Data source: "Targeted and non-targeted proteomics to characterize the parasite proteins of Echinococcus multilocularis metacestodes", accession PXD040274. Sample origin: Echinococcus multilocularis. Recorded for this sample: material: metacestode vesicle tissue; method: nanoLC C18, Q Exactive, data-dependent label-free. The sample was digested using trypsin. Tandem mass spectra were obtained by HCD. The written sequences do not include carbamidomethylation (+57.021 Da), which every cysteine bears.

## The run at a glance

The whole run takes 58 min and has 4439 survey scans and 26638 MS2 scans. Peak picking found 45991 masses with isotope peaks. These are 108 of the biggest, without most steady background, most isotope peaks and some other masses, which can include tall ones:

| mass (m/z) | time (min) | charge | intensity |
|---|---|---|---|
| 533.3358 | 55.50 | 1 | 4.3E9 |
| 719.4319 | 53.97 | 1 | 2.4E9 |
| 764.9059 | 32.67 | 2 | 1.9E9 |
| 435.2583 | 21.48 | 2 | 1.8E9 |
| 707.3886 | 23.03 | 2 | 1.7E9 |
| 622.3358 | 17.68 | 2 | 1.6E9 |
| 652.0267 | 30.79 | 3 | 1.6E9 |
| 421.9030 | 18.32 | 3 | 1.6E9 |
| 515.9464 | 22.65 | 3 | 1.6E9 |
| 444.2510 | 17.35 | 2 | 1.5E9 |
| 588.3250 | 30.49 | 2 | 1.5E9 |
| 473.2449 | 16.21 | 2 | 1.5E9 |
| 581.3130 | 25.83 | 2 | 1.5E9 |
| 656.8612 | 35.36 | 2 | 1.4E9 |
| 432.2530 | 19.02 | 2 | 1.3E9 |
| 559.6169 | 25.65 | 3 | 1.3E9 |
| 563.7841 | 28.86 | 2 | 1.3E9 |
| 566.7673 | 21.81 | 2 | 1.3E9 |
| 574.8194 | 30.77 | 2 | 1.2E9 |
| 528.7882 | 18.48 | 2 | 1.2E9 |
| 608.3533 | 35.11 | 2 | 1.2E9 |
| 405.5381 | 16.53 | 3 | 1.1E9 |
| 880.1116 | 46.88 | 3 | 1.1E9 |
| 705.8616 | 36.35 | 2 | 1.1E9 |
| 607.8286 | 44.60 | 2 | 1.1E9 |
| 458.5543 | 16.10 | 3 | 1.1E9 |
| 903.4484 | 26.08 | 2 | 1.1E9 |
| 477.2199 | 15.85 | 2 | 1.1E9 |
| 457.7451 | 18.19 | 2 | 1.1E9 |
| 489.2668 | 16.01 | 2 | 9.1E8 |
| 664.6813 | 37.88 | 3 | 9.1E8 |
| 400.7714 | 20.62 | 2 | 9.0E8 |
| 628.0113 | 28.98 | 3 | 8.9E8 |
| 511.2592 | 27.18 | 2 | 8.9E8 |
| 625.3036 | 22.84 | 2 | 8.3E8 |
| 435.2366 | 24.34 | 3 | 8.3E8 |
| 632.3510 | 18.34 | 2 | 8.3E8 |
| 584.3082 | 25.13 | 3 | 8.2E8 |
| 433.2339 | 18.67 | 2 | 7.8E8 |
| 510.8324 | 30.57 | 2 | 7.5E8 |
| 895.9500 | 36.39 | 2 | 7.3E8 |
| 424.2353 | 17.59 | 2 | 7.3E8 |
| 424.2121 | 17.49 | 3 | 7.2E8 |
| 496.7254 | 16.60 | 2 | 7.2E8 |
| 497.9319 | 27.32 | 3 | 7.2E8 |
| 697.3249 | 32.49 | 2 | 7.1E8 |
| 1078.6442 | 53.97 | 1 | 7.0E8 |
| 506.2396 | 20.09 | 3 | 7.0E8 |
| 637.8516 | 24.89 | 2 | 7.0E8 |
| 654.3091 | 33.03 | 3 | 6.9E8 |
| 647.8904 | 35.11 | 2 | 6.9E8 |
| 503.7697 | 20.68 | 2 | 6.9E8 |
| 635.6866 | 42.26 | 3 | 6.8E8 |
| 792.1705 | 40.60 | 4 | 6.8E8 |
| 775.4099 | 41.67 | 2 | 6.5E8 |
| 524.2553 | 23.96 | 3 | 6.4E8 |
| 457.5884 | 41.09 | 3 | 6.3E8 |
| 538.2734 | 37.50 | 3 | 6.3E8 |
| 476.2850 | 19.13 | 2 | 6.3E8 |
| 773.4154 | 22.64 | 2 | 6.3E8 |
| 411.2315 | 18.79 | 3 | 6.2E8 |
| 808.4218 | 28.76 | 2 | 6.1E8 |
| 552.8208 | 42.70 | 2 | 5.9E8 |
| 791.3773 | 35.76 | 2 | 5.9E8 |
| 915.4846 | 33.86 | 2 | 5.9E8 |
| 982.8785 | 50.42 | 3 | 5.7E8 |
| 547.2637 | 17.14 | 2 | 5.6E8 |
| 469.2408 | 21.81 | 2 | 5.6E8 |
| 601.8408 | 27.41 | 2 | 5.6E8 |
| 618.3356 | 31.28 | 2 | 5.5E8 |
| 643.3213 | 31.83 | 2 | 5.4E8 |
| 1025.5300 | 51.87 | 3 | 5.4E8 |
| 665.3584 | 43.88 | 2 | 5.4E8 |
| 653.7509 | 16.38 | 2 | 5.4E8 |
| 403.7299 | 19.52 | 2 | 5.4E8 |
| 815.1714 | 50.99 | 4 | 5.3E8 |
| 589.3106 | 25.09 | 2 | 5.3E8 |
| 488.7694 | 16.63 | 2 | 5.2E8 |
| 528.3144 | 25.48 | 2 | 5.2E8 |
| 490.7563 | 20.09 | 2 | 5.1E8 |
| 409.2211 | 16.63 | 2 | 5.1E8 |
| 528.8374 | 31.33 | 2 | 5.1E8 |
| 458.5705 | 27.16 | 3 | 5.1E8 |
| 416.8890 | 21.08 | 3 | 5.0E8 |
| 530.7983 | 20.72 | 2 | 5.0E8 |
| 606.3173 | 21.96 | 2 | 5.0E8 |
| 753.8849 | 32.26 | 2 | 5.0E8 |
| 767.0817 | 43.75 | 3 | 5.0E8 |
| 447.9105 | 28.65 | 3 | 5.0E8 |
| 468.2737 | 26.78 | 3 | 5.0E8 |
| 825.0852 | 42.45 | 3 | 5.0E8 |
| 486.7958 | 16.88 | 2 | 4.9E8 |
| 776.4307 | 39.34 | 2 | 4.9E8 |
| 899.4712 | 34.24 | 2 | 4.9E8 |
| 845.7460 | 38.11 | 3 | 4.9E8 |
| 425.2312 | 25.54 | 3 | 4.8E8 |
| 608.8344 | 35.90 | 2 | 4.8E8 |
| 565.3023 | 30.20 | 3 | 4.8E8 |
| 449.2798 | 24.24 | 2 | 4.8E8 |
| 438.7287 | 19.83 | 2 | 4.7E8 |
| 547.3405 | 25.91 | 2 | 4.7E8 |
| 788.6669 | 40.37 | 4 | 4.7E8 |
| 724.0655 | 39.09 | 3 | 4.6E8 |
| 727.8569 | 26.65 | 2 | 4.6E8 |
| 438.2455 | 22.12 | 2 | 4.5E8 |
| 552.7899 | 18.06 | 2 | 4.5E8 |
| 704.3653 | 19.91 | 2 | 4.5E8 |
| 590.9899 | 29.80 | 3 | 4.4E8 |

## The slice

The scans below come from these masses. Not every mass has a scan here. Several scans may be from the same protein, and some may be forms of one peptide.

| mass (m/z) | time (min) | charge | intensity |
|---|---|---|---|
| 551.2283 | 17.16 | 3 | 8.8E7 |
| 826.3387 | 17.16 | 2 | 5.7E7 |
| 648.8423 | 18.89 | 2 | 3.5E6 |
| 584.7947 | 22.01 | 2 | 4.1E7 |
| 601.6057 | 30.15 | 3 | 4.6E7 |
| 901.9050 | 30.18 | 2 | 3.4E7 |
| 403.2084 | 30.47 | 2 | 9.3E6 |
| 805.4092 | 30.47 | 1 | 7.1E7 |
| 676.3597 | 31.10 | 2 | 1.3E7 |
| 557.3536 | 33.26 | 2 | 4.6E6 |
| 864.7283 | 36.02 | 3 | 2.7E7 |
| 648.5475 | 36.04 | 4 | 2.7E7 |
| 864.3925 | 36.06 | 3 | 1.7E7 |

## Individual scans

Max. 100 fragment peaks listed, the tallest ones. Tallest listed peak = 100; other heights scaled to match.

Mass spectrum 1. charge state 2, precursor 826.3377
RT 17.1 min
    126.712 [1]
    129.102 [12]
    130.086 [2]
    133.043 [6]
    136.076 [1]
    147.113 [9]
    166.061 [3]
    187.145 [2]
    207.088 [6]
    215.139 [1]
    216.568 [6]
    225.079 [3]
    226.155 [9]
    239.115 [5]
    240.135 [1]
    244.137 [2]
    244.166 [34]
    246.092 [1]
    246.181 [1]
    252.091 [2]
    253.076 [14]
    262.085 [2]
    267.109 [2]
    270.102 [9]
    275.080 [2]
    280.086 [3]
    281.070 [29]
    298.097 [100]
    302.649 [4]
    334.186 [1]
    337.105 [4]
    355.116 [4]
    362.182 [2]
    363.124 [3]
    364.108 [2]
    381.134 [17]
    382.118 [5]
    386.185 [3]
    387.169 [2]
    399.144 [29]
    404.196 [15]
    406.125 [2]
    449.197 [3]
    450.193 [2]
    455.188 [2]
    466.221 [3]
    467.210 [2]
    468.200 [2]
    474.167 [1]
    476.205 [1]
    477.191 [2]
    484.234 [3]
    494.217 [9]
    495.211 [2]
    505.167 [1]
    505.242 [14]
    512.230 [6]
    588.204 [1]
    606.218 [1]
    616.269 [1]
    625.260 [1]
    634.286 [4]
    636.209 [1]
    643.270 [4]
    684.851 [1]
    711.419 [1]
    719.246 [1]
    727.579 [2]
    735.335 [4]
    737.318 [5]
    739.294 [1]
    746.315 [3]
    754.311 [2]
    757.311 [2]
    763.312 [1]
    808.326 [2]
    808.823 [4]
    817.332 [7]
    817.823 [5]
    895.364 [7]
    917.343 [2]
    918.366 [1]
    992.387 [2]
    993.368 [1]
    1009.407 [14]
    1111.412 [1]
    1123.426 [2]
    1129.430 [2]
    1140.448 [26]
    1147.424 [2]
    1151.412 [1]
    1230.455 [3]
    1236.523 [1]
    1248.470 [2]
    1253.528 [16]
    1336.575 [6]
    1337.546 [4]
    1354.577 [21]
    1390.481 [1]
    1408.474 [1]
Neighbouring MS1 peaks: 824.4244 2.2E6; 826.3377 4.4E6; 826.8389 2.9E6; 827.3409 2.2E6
Peak assignments:
  147.113 y1 +K
  244.166 y2 +P
  404.196 y3 +C
  505.242 y4 +T
  634.286 y5 +E
  735.335 y6 +T
  895.364 y7 +C
  1009.407 y8 +N
  1140.448 y9 +M
  1253.528 y10 +I
  1354.577 y11 +T
  298.097 b2 +CH
  399.144 b3 +T
  512.230 b4 +I
  643.270 b5 +M
  757.311 b6 +N
  917.343 b7 +C
  1147.424 b9 +TE
  1248.470 b10 +T
  129.102 y1-H2O
  130.086 y1-NH3
  226.155 y2-H2O
  386.185 y3-H2O
  387.169 y3-NH3
  616.269 y5-H2O
  992.387 y8-NH3
  1123.426 y9-NH3
  1336.575 y11-H2O
  1337.546 y11-NH3
  737.318 y12-H2O 2+
  280.086 b2-H2O
  381.134 b3-H2O
  494.217 b4-H2O
  625.260 b5-H2O
  739.294 b6-H2O
  1129.430 b9-H2O
  133.043 a1
  270.102 a2
  484.234 a4
  817.332 precursor-H2O 2+
  817.823 precursor-NH3 2+
  187.145 int(TI-CO)
  215.139 int(TI)
  239.115 int(HT)
  246.092 int(MN)
  262.085 int(CT)
  275.080 int(NC)
Match: CHTIMNCTETCPK (confident)
Protein: Succinate dehydrogenase [ubiquinone] iron-sulfur subunit, mitochondrial (SDHB1, A0A1Z4EAX0)

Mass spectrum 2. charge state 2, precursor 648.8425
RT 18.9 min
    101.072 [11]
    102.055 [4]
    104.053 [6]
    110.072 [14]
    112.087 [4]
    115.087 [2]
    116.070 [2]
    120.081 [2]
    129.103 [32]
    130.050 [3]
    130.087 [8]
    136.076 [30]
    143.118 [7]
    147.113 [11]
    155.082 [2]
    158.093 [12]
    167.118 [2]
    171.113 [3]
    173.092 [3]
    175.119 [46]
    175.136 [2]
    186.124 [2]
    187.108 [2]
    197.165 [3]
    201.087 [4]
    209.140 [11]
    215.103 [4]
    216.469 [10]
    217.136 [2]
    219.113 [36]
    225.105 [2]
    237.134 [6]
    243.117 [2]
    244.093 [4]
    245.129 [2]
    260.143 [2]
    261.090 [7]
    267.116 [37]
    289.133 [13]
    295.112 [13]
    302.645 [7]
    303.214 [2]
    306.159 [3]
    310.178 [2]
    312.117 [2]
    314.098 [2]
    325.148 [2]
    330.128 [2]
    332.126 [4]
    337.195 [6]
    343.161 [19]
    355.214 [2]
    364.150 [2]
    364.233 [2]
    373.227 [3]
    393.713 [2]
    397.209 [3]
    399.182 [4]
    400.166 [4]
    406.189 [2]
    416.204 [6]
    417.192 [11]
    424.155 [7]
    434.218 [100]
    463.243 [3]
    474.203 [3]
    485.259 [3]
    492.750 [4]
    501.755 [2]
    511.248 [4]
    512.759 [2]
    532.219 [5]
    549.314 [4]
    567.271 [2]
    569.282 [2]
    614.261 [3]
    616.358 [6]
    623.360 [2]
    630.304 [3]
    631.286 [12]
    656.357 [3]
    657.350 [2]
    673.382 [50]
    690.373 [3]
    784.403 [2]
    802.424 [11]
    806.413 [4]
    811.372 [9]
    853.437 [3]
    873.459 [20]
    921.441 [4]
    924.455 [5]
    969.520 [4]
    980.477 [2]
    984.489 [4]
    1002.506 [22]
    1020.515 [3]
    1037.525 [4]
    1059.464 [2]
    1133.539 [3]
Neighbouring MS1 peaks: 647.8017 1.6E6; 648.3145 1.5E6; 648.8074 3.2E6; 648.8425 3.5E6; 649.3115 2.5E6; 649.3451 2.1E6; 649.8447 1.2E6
Peak assignments:
  147.113 y1 +K
  310.178 y2 +Y
  397.209 y3 +S
  511.248 y4 +N
  811.372 y6 +HY
  406.189 y6 2+
  924.455 y7 +I
  1037.525 y8 +L
  260.143 b2 +KM
  373.227 b3 +L
  623.360 b5 +IH
  393.713 b6 2+ +Y
  129.103 y1-H2O
  130.087 y1-NH3
  1020.515 y8-NH3
  243.117 b2-NH3
  355.214 b3-H2O
  485.259 b8-H2O 2+
  1133.539 b9-NH3
  567.271 b9-NH3 2+
  104.053 M immonium
  110.072 H immonium
  136.076 Y immonium
Match: KMLIHYNSYK (confident)
Protein: Succinate dehydrogenase [ubiquinone] iron-sulfur subunit, mitochondrial (SDHB1, A0A1Z4EAX0)
Likely co-fragmented peptide: YMEAEPLCKR (2+, m/z 648.81): y1 175.119, b2 295.112, y2 303.214, b3 424.155, y3 463.243, y5 673.382, y6 802.424, y7 873.459, y8 1002.506

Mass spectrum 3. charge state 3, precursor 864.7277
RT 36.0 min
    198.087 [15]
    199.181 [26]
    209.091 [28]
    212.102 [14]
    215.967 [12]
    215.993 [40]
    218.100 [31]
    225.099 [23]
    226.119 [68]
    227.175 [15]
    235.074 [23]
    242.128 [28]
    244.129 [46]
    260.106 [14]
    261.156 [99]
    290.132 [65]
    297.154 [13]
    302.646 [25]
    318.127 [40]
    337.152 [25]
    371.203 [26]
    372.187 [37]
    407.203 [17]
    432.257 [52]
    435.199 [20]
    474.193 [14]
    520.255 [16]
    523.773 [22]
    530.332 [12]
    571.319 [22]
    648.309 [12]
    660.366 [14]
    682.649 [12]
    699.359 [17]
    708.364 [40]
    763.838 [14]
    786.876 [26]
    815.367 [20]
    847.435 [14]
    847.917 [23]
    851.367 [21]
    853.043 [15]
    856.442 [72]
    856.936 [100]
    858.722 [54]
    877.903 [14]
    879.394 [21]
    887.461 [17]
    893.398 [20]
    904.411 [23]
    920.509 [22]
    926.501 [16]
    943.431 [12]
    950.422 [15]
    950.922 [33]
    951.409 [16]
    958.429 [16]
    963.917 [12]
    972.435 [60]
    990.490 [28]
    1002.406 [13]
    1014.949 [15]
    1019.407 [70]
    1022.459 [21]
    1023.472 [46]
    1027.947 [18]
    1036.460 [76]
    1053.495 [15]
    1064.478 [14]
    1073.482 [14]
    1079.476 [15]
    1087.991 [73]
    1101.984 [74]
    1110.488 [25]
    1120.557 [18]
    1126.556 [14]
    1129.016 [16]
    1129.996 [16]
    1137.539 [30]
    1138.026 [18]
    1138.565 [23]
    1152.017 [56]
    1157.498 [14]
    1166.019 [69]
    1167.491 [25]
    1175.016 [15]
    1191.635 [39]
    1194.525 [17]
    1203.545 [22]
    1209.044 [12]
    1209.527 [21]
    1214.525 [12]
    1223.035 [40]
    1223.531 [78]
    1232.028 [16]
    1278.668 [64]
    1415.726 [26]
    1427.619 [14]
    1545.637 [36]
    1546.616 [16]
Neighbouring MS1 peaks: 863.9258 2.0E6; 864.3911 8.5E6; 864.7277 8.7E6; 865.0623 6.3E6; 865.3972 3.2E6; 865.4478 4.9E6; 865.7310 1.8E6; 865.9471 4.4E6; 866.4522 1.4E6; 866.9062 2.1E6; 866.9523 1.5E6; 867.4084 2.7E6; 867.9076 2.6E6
Peak assignments:
  261.156 y2 +NK
  520.255 y4 +MQ
  648.309 y5 +Q
  523.773 y8 2+ +RLE
  786.876 y12 2+
  1023.472 y16 2+
  1137.539 y18 2+ +ID
  318.127 b2 +WM
  904.411 b7
  1019.407 b8 +D
  1545.637 b12
  851.367 b13 2+ +R
  972.435 b15 2+ +LE
  1036.460 b16 2+ +Q
  1101.984 b17 2+ +M
  1166.019 b18 2+ +Q
  1223.035 b19 2+ +N
  244.129 y2-NH3
  371.203 y3-H2O
  372.187 y3-NH3
  893.398 y14-NH3 2+
  1014.949 y16-NH3 2+
  1129.016 y18-NH3 2+
  1194.525 y19-NH3 2+
  1002.406 b8-NH3
  963.917 b15-NH3 2+
  1027.947 b16-NH3 2+
  1157.498 b18-NH3 2+
  1214.525 b19-NH3 2+
  290.132 a2
  858.722 precursor-NH3 3+
  474.193 int(DSRD)
  1223.531 b19 2+ iso1
Match: WMIDSRDDYTFDRLEQMQNK at M+1 (confident)
Protein: Succinate dehydrogenase [ubiquinone] iron-sulfur subunit, mitochondrial (SDHB1, A0A1Z4EAX0)

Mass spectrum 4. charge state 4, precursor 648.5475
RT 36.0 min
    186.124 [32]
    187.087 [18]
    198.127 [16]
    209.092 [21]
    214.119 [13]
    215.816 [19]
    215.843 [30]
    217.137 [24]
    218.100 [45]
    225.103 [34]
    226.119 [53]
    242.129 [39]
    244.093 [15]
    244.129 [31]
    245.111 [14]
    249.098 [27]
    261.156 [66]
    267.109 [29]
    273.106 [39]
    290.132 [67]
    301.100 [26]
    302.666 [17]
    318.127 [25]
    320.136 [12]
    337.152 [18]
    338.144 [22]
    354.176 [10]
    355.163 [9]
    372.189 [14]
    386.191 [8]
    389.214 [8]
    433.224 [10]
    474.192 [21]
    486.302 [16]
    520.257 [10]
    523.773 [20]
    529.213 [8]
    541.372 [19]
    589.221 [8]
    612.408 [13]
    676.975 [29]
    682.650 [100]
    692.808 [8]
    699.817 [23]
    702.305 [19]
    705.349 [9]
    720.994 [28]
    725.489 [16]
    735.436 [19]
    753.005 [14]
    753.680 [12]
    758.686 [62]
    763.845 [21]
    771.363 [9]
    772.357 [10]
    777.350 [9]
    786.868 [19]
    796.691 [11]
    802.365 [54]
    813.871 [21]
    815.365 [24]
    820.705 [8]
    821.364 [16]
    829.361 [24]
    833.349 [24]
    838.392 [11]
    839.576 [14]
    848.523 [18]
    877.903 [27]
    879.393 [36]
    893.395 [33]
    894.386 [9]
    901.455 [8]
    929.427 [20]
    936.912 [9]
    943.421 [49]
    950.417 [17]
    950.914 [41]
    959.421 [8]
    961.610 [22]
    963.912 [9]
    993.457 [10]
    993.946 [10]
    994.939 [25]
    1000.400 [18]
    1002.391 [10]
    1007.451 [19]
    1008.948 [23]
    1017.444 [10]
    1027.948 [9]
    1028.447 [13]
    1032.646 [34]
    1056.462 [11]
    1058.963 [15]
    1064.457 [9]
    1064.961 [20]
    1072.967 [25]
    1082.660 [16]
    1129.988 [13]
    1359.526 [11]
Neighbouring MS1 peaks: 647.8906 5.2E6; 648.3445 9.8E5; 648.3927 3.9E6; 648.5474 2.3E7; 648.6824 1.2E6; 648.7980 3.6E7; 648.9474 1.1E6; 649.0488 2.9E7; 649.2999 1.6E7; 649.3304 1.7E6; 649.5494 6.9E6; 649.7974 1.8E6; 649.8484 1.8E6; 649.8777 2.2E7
Peak assignments:
  261.156 y2 +NK
  389.214 y3 +Q
  520.257 y4 +M
  777.350 y6 +EQ
  523.773 y8 2+ +RL
  705.349 y11 2+ +TFD
  682.650 y16 3+
  720.994 y17 3+ +D
  758.686 y18 3+ +I
  802.365 y19 3+ +M
  318.127 b2 +WM
  244.129 y2-NH3
  372.189 y3-NH3
  893.395 y14-NH3 2+
  771.363 b6-H2O
  1002.391 b8-NH3
  963.912 b15-NH3 2+
  1027.948 b16-NH3 2+
  290.132 a2
  474.192 int(DSRD)
  1028.447 b16-NH3 2+ iso1
Match: WMIDSRDDYTFDRLEQMQNK (confident)
Protein: Succinate dehydrogenase [ubiquinone] iron-sulfur subunit, mitochondrial (SDHB1, A0A1Z4EAX0)

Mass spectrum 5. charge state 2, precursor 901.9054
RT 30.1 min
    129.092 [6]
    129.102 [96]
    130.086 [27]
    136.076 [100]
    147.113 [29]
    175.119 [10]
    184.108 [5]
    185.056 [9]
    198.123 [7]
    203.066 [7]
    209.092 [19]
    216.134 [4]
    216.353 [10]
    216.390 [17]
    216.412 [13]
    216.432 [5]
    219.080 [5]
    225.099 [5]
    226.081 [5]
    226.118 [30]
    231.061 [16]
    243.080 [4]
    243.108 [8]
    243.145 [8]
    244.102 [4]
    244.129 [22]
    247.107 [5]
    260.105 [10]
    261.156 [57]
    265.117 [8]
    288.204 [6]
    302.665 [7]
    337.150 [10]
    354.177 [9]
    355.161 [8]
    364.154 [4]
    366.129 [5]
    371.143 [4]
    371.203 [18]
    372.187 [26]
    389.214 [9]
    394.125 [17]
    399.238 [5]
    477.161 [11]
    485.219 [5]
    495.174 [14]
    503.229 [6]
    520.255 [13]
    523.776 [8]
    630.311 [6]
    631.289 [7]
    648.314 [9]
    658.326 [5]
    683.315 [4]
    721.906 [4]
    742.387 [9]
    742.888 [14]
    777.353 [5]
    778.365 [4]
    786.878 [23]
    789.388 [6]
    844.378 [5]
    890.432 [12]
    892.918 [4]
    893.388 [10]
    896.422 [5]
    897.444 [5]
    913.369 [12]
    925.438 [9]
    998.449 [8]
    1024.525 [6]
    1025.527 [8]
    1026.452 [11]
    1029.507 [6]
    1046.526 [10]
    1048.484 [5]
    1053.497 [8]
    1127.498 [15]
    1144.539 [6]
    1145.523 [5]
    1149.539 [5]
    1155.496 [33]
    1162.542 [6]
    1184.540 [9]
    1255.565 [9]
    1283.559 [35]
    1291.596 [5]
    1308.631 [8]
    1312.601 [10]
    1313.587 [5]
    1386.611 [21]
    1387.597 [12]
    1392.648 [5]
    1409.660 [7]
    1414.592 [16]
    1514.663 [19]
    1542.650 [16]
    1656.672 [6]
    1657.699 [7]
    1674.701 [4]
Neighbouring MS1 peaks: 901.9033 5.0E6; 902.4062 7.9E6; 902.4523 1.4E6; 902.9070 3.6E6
Against scan 4, the neutral mass is about 788.36 Da lighter. Shared peaks include scan 4's y2, y3, y4, y6 and y8 2+.
Peak assignments:
  147.113 y1 +K
  261.156 y2 +N
  389.214 y3 +Q
  520.255 y4 +M
  648.314 y5 +Q
  777.353 y6 +E
  890.432 y7 +L
  523.776 y8 2+ +R
  1308.631 y10 +FD
  786.878 y12 2+ +YT
  231.061 b2 +DD
  394.125 b3 +Y
  495.174 b4 +T
  913.369 b7 +FDR
  1026.452 b8 +L
  1155.496 b9 +E
  1283.559 b10 +Q
  1414.592 b11 +M
  1542.650 b12 +Q
  129.102 y1-H2O
  130.086 y1-NH3
  243.145 y2-H2O
  244.129 y2-NH3
  371.203 y3-H2O
  372.187 y3-NH3
  503.229 y4-NH3
  631.289 y5-NH3
  1029.507 y8-NH3
  1144.539 y9-NH3
  1291.596 y10-NH3
  1392.648 y11-NH3
  778.365 y12-NH3 2+
  477.161 b4-H2O
  203.066 a2
  366.129 a3
  1127.498 a9
  1255.565 a10
  1514.663 a12
  893.388 precursor-NH3 2+
  243.108 int(QN)
  247.107 int(YT-H2O)
  260.105 int(QM)
  265.117 int(YT)
  399.238 int(RLE)
  136.076 Y immonium
Match: DDYTFDRLEQMQNK (confident)
Protein: Succinate dehydrogenase [ubiquinone] iron-sulfur subunit, mitochondrial (SDHB1, A0A1Z4EAX0)

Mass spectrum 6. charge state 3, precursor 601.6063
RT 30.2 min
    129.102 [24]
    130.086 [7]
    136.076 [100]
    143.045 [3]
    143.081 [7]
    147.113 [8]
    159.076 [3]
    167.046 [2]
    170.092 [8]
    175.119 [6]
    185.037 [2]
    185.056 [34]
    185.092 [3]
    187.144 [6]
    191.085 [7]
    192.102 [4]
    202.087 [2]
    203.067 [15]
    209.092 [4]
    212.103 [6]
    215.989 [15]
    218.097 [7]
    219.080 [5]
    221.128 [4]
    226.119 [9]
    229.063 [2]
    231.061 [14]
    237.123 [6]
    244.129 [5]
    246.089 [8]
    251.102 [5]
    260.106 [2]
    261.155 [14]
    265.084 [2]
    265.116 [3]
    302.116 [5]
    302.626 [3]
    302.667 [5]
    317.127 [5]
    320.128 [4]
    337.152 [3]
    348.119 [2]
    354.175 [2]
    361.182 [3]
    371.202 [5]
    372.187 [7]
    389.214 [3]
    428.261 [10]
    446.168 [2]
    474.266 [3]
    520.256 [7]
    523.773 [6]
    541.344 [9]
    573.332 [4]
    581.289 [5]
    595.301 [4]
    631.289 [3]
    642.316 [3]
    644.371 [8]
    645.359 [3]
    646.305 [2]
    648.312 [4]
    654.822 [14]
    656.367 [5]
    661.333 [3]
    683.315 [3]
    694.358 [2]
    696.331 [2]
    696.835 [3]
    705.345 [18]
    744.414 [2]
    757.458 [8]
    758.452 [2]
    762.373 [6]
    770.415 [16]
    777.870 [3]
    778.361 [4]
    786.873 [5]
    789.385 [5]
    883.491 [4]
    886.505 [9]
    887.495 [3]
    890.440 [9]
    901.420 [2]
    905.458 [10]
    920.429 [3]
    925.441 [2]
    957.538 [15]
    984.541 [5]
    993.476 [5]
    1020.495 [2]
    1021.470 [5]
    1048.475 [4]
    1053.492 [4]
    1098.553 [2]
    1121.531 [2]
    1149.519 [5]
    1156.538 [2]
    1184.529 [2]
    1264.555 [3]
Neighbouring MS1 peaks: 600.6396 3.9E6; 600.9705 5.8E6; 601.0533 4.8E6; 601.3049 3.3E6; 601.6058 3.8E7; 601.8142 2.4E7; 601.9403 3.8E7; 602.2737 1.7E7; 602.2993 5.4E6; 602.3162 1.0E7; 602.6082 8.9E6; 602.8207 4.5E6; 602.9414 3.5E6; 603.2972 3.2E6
The same neutral mass as scan 5, at another charge and at about the same time. Shared peaks include that scan's y1, y2, y3, y4, y5, y7, y8 2+ and y12 2+.
Peak assignments:
  147.113 y1 +K
  261.155 y2 +N
  389.214 y3 +Q
  520.256 y4 +M
  648.312 y5 +Q
  890.440 y7 +LE
  523.773 y8 2+ +R
  581.289 y9 2+ +D
  654.822 y10 2+ +F
  705.345 y11 2+ +T
  786.873 y12 2+ +Y
  231.061 b2 +DD
  129.102 y1-H2O
  130.086 y1-NH3
  244.129 y2-NH3
  371.202 y3-H2O
  372.187 y3-NH3
  631.289 y5-NH3
  646.305 y10-NH3 2+
  696.835 y11-NH3 2+
  777.870 y12-H2O 2+
  778.361 y12-NH3 2+
  203.067 a2
  136.076 Y immonium
Match: DDYTFDRLEQMQNK (confident)
Protein: Succinate dehydrogenase [ubiquinone] iron-sulfur subunit, mitochondrial (SDHB1, A0A1Z4EAX0)
Likely co-fragmented peptide: NMAEIAVIGER (2+, m/z 601.81): y1 175.119, b2 246.089, b3 317.127, y3 361.182, b4 446.168, y4 474.266, y5 573.332, y6 644.371, y7 757.458, y9 957.538

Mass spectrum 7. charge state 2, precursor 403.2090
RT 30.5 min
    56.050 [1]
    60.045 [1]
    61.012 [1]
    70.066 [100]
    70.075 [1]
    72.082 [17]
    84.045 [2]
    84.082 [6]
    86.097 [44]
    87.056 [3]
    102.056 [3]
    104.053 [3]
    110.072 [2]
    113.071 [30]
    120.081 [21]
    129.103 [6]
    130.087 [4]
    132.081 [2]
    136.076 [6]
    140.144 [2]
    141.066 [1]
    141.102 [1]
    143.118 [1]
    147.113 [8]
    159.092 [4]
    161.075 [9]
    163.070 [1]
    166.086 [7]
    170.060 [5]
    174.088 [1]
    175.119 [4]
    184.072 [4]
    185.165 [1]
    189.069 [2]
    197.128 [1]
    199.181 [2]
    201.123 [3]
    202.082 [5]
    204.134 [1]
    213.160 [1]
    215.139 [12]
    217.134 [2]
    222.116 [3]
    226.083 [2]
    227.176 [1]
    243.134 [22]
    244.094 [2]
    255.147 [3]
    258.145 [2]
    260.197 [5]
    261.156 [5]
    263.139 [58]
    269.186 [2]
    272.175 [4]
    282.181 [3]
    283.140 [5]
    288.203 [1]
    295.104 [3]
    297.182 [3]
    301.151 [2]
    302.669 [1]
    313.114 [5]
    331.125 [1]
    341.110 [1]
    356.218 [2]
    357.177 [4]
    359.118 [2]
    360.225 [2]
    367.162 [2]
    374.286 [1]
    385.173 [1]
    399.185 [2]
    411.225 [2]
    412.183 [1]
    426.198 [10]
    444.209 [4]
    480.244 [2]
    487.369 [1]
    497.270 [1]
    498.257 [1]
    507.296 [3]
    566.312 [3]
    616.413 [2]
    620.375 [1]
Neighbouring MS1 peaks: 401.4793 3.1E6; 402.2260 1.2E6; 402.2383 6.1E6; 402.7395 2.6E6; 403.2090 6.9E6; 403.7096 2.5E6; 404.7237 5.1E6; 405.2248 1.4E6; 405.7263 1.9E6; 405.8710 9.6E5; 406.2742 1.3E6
Peak assignments:
  166.086 y1 +F
  263.139 y2 +P
  243.134 b2 +LE
  357.177 b3 +N
  444.209 b4 +S
  426.198 b4-H2O
  215.139 a2
  174.088 int(NS-CO)
  184.072 int(NS-H2O)
  197.128 int(VP)
  202.082 int(NS)
  226.083 int(EN-H2O)
  244.094 int(EN)
  283.140 int(NSV-H2O)
  301.151 int(NSV)
  313.114 int(ENS-H2O)
  331.125 int(ENS)
  60.045 S immonium
  70.066 P immonium
  72.082 V immonium
  84.045 E-H2O immonium
  86.097 L/I immonium
  87.056 N immonium
  102.056 E immonium
  120.081 F immonium
Match: LENSVPF (fairly confident)
Protein: Succinate dehydrogenase [ubiquinone] iron-sulfur subunit, mitochondrial (SDHB1, A0A1Z4EAX0)

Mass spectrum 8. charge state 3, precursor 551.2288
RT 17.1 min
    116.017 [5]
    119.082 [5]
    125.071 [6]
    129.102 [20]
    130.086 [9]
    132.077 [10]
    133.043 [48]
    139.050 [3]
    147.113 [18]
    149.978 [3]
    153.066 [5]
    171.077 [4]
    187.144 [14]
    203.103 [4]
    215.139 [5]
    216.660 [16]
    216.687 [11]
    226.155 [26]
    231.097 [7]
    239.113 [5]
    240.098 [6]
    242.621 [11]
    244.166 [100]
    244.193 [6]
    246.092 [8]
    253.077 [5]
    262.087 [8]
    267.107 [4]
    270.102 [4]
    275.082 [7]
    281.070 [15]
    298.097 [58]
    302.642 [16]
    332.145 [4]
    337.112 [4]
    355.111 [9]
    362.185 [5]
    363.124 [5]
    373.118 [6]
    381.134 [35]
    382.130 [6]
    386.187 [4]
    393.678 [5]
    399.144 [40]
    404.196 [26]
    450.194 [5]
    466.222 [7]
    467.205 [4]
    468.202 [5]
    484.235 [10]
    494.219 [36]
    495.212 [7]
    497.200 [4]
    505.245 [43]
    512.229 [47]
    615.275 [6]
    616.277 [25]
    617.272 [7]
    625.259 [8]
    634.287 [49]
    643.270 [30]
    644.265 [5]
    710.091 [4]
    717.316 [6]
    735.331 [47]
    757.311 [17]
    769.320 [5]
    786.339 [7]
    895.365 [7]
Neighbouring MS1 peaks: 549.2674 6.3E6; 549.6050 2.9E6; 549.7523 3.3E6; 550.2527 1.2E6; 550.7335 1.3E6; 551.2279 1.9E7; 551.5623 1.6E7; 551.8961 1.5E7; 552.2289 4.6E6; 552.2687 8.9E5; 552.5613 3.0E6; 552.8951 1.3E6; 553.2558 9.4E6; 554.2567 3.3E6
The same neutral mass as scan 1, in a different charge state and at about the same time. Recurring here: scan 1's b6, y1, y2, y3, y4, y5, y6 and y7.
Peak assignments:
  147.113 y1 +K
  244.166 y2 +P
  404.196 y3 +C
  505.245 y4 +T
  634.287 y5 +E
  735.331 y6 +T
  895.365 y7 +C
  298.097 b2 +CH
  399.144 b3 +T
  512.229 b4 +I
  643.270 b5 +M
  757.311 b6 +N
  129.102 y1-H2O
  130.086 y1-NH3
  226.155 y2-H2O
  386.187 y3-H2O
  616.277 y5-H2O
  381.134 b3-H2O
  494.219 b4-H2O
  625.259 b5-H2O
  133.043 a1
  270.102 a2
  484.235 a4
  615.275 a5
  187.144 int(TI-CO)
  203.103 int(TE-CO)
  215.139 int(TI)
  231.097 int(TE)
  239.113 int(HT)
  246.092 int(MN)
  262.087 int(CT)
  275.082 int(NC)
  332.145 int(TET)
Match: CHTIMNCTETCPK (confident)
Protein: Succinate dehydrogenase [ubiquinone] iron-sulfur subunit, mitochondrial (SDHB1, A0A1Z4EAX0)

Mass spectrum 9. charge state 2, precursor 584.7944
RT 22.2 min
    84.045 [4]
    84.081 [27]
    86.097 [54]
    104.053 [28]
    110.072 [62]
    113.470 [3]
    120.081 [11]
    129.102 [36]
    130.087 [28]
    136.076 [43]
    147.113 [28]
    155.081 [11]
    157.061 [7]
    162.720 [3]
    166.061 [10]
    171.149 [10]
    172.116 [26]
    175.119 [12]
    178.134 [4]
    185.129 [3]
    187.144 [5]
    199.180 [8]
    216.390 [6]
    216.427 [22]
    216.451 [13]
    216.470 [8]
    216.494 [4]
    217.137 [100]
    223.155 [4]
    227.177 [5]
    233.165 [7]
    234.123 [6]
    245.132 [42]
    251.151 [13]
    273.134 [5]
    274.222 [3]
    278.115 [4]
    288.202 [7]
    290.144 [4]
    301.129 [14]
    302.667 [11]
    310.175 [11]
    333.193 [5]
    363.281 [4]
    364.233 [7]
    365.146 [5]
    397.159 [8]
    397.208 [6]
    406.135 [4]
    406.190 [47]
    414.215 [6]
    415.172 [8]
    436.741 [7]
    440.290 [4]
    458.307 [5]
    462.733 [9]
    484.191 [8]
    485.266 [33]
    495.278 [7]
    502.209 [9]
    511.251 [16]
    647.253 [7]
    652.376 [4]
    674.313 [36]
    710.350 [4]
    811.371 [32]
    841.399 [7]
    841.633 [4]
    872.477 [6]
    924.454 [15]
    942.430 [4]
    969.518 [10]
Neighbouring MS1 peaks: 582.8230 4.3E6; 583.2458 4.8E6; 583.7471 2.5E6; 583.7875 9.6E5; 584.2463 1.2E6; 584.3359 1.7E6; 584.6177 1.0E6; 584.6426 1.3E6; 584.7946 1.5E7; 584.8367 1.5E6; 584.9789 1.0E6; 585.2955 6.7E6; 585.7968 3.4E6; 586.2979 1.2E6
Relative to scan 2, this peptide measures about 128.10 Da lighter. Shared peaks include scan 2's y1, y2, y3, y4, y6, y6 2+ and y7. Moved by the same mass: that scan's b3 to 245.132 (b2 here).
Peak assignments:
  147.113 y1 +K
  310.175 y2 +Y
  397.208 y3 +S
  511.251 y4 +N
  674.313 y5 +Y
  811.371 y6 +H
  406.190 y6 2+
  924.454 y7 +I
  462.733 y7 2+
  245.132 b2 +ML
  495.278 b4 +IH
  129.102 y1-H2O
  130.087 y1-NH3
  841.399 b7-H2O
  217.137 a2
  199.180 int(LI-CO)
  223.155 int(IH-CO)
  227.177 int(LI)
  251.151 int(IH)
  273.134 int(HY-CO)
  278.115 int(YN)
  301.129 int(HY)
  364.233 int(LIH)
  365.146 int(YNS)
  414.215 int(IHY)
  415.172 int(HYN)
  84.081 K-NH3 immonium
  86.097 L/I immonium
  104.053 M immonium
  110.072 H immonium
  136.076 Y immonium
Match: MLIHYNSYK (confident)
Protein: Succinate dehydrogenase [ubiquinone] iron-sulfur subunit, mitochondrial (SDHB1, A0A1Z4EAX0)

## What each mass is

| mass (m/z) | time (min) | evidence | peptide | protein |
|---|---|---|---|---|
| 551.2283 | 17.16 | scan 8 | CHTIMNCTETCPK | SDHB1 |
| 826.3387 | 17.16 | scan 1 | CHTIMNCTETCPK | SDHB1 |
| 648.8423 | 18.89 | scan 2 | KMLIHYNSYK | SDHB1 |
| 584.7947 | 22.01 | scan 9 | MLIHYNSYK | SDHB1 |
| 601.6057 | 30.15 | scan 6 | DDYTFDRLEQMQNK | SDHB1 |
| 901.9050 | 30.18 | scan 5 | DDYTFDRLEQMQNK | SDHB1 |
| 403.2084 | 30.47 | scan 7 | LENSVPF | SDHB1 |
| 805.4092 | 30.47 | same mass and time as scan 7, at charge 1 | LENSVPF | SDHB1 |
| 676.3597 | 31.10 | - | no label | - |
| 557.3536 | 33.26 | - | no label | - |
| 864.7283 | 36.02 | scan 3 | WMIDSRDDYTFDRLEQMQNK at M+1 | SDHB1 |
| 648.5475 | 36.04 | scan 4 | WMIDSRDDYTFDRLEQMQNK | SDHB1 |
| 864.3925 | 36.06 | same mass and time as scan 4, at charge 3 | WMIDSRDDYTFDRLEQMQNK | SDHB1 |

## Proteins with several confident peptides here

- Scans 1, 2, 3, 4, 5, 6, 7, 8 and 9: 6 peptides of Succinate dehydrogenase [ubiquinone] iron-sulfur subunit, mitochondrial (SDHB1, A0A1Z4EAX0). These scans cover residues 198-217, 223-235, 248-257 and 266-272 of its 272 residues.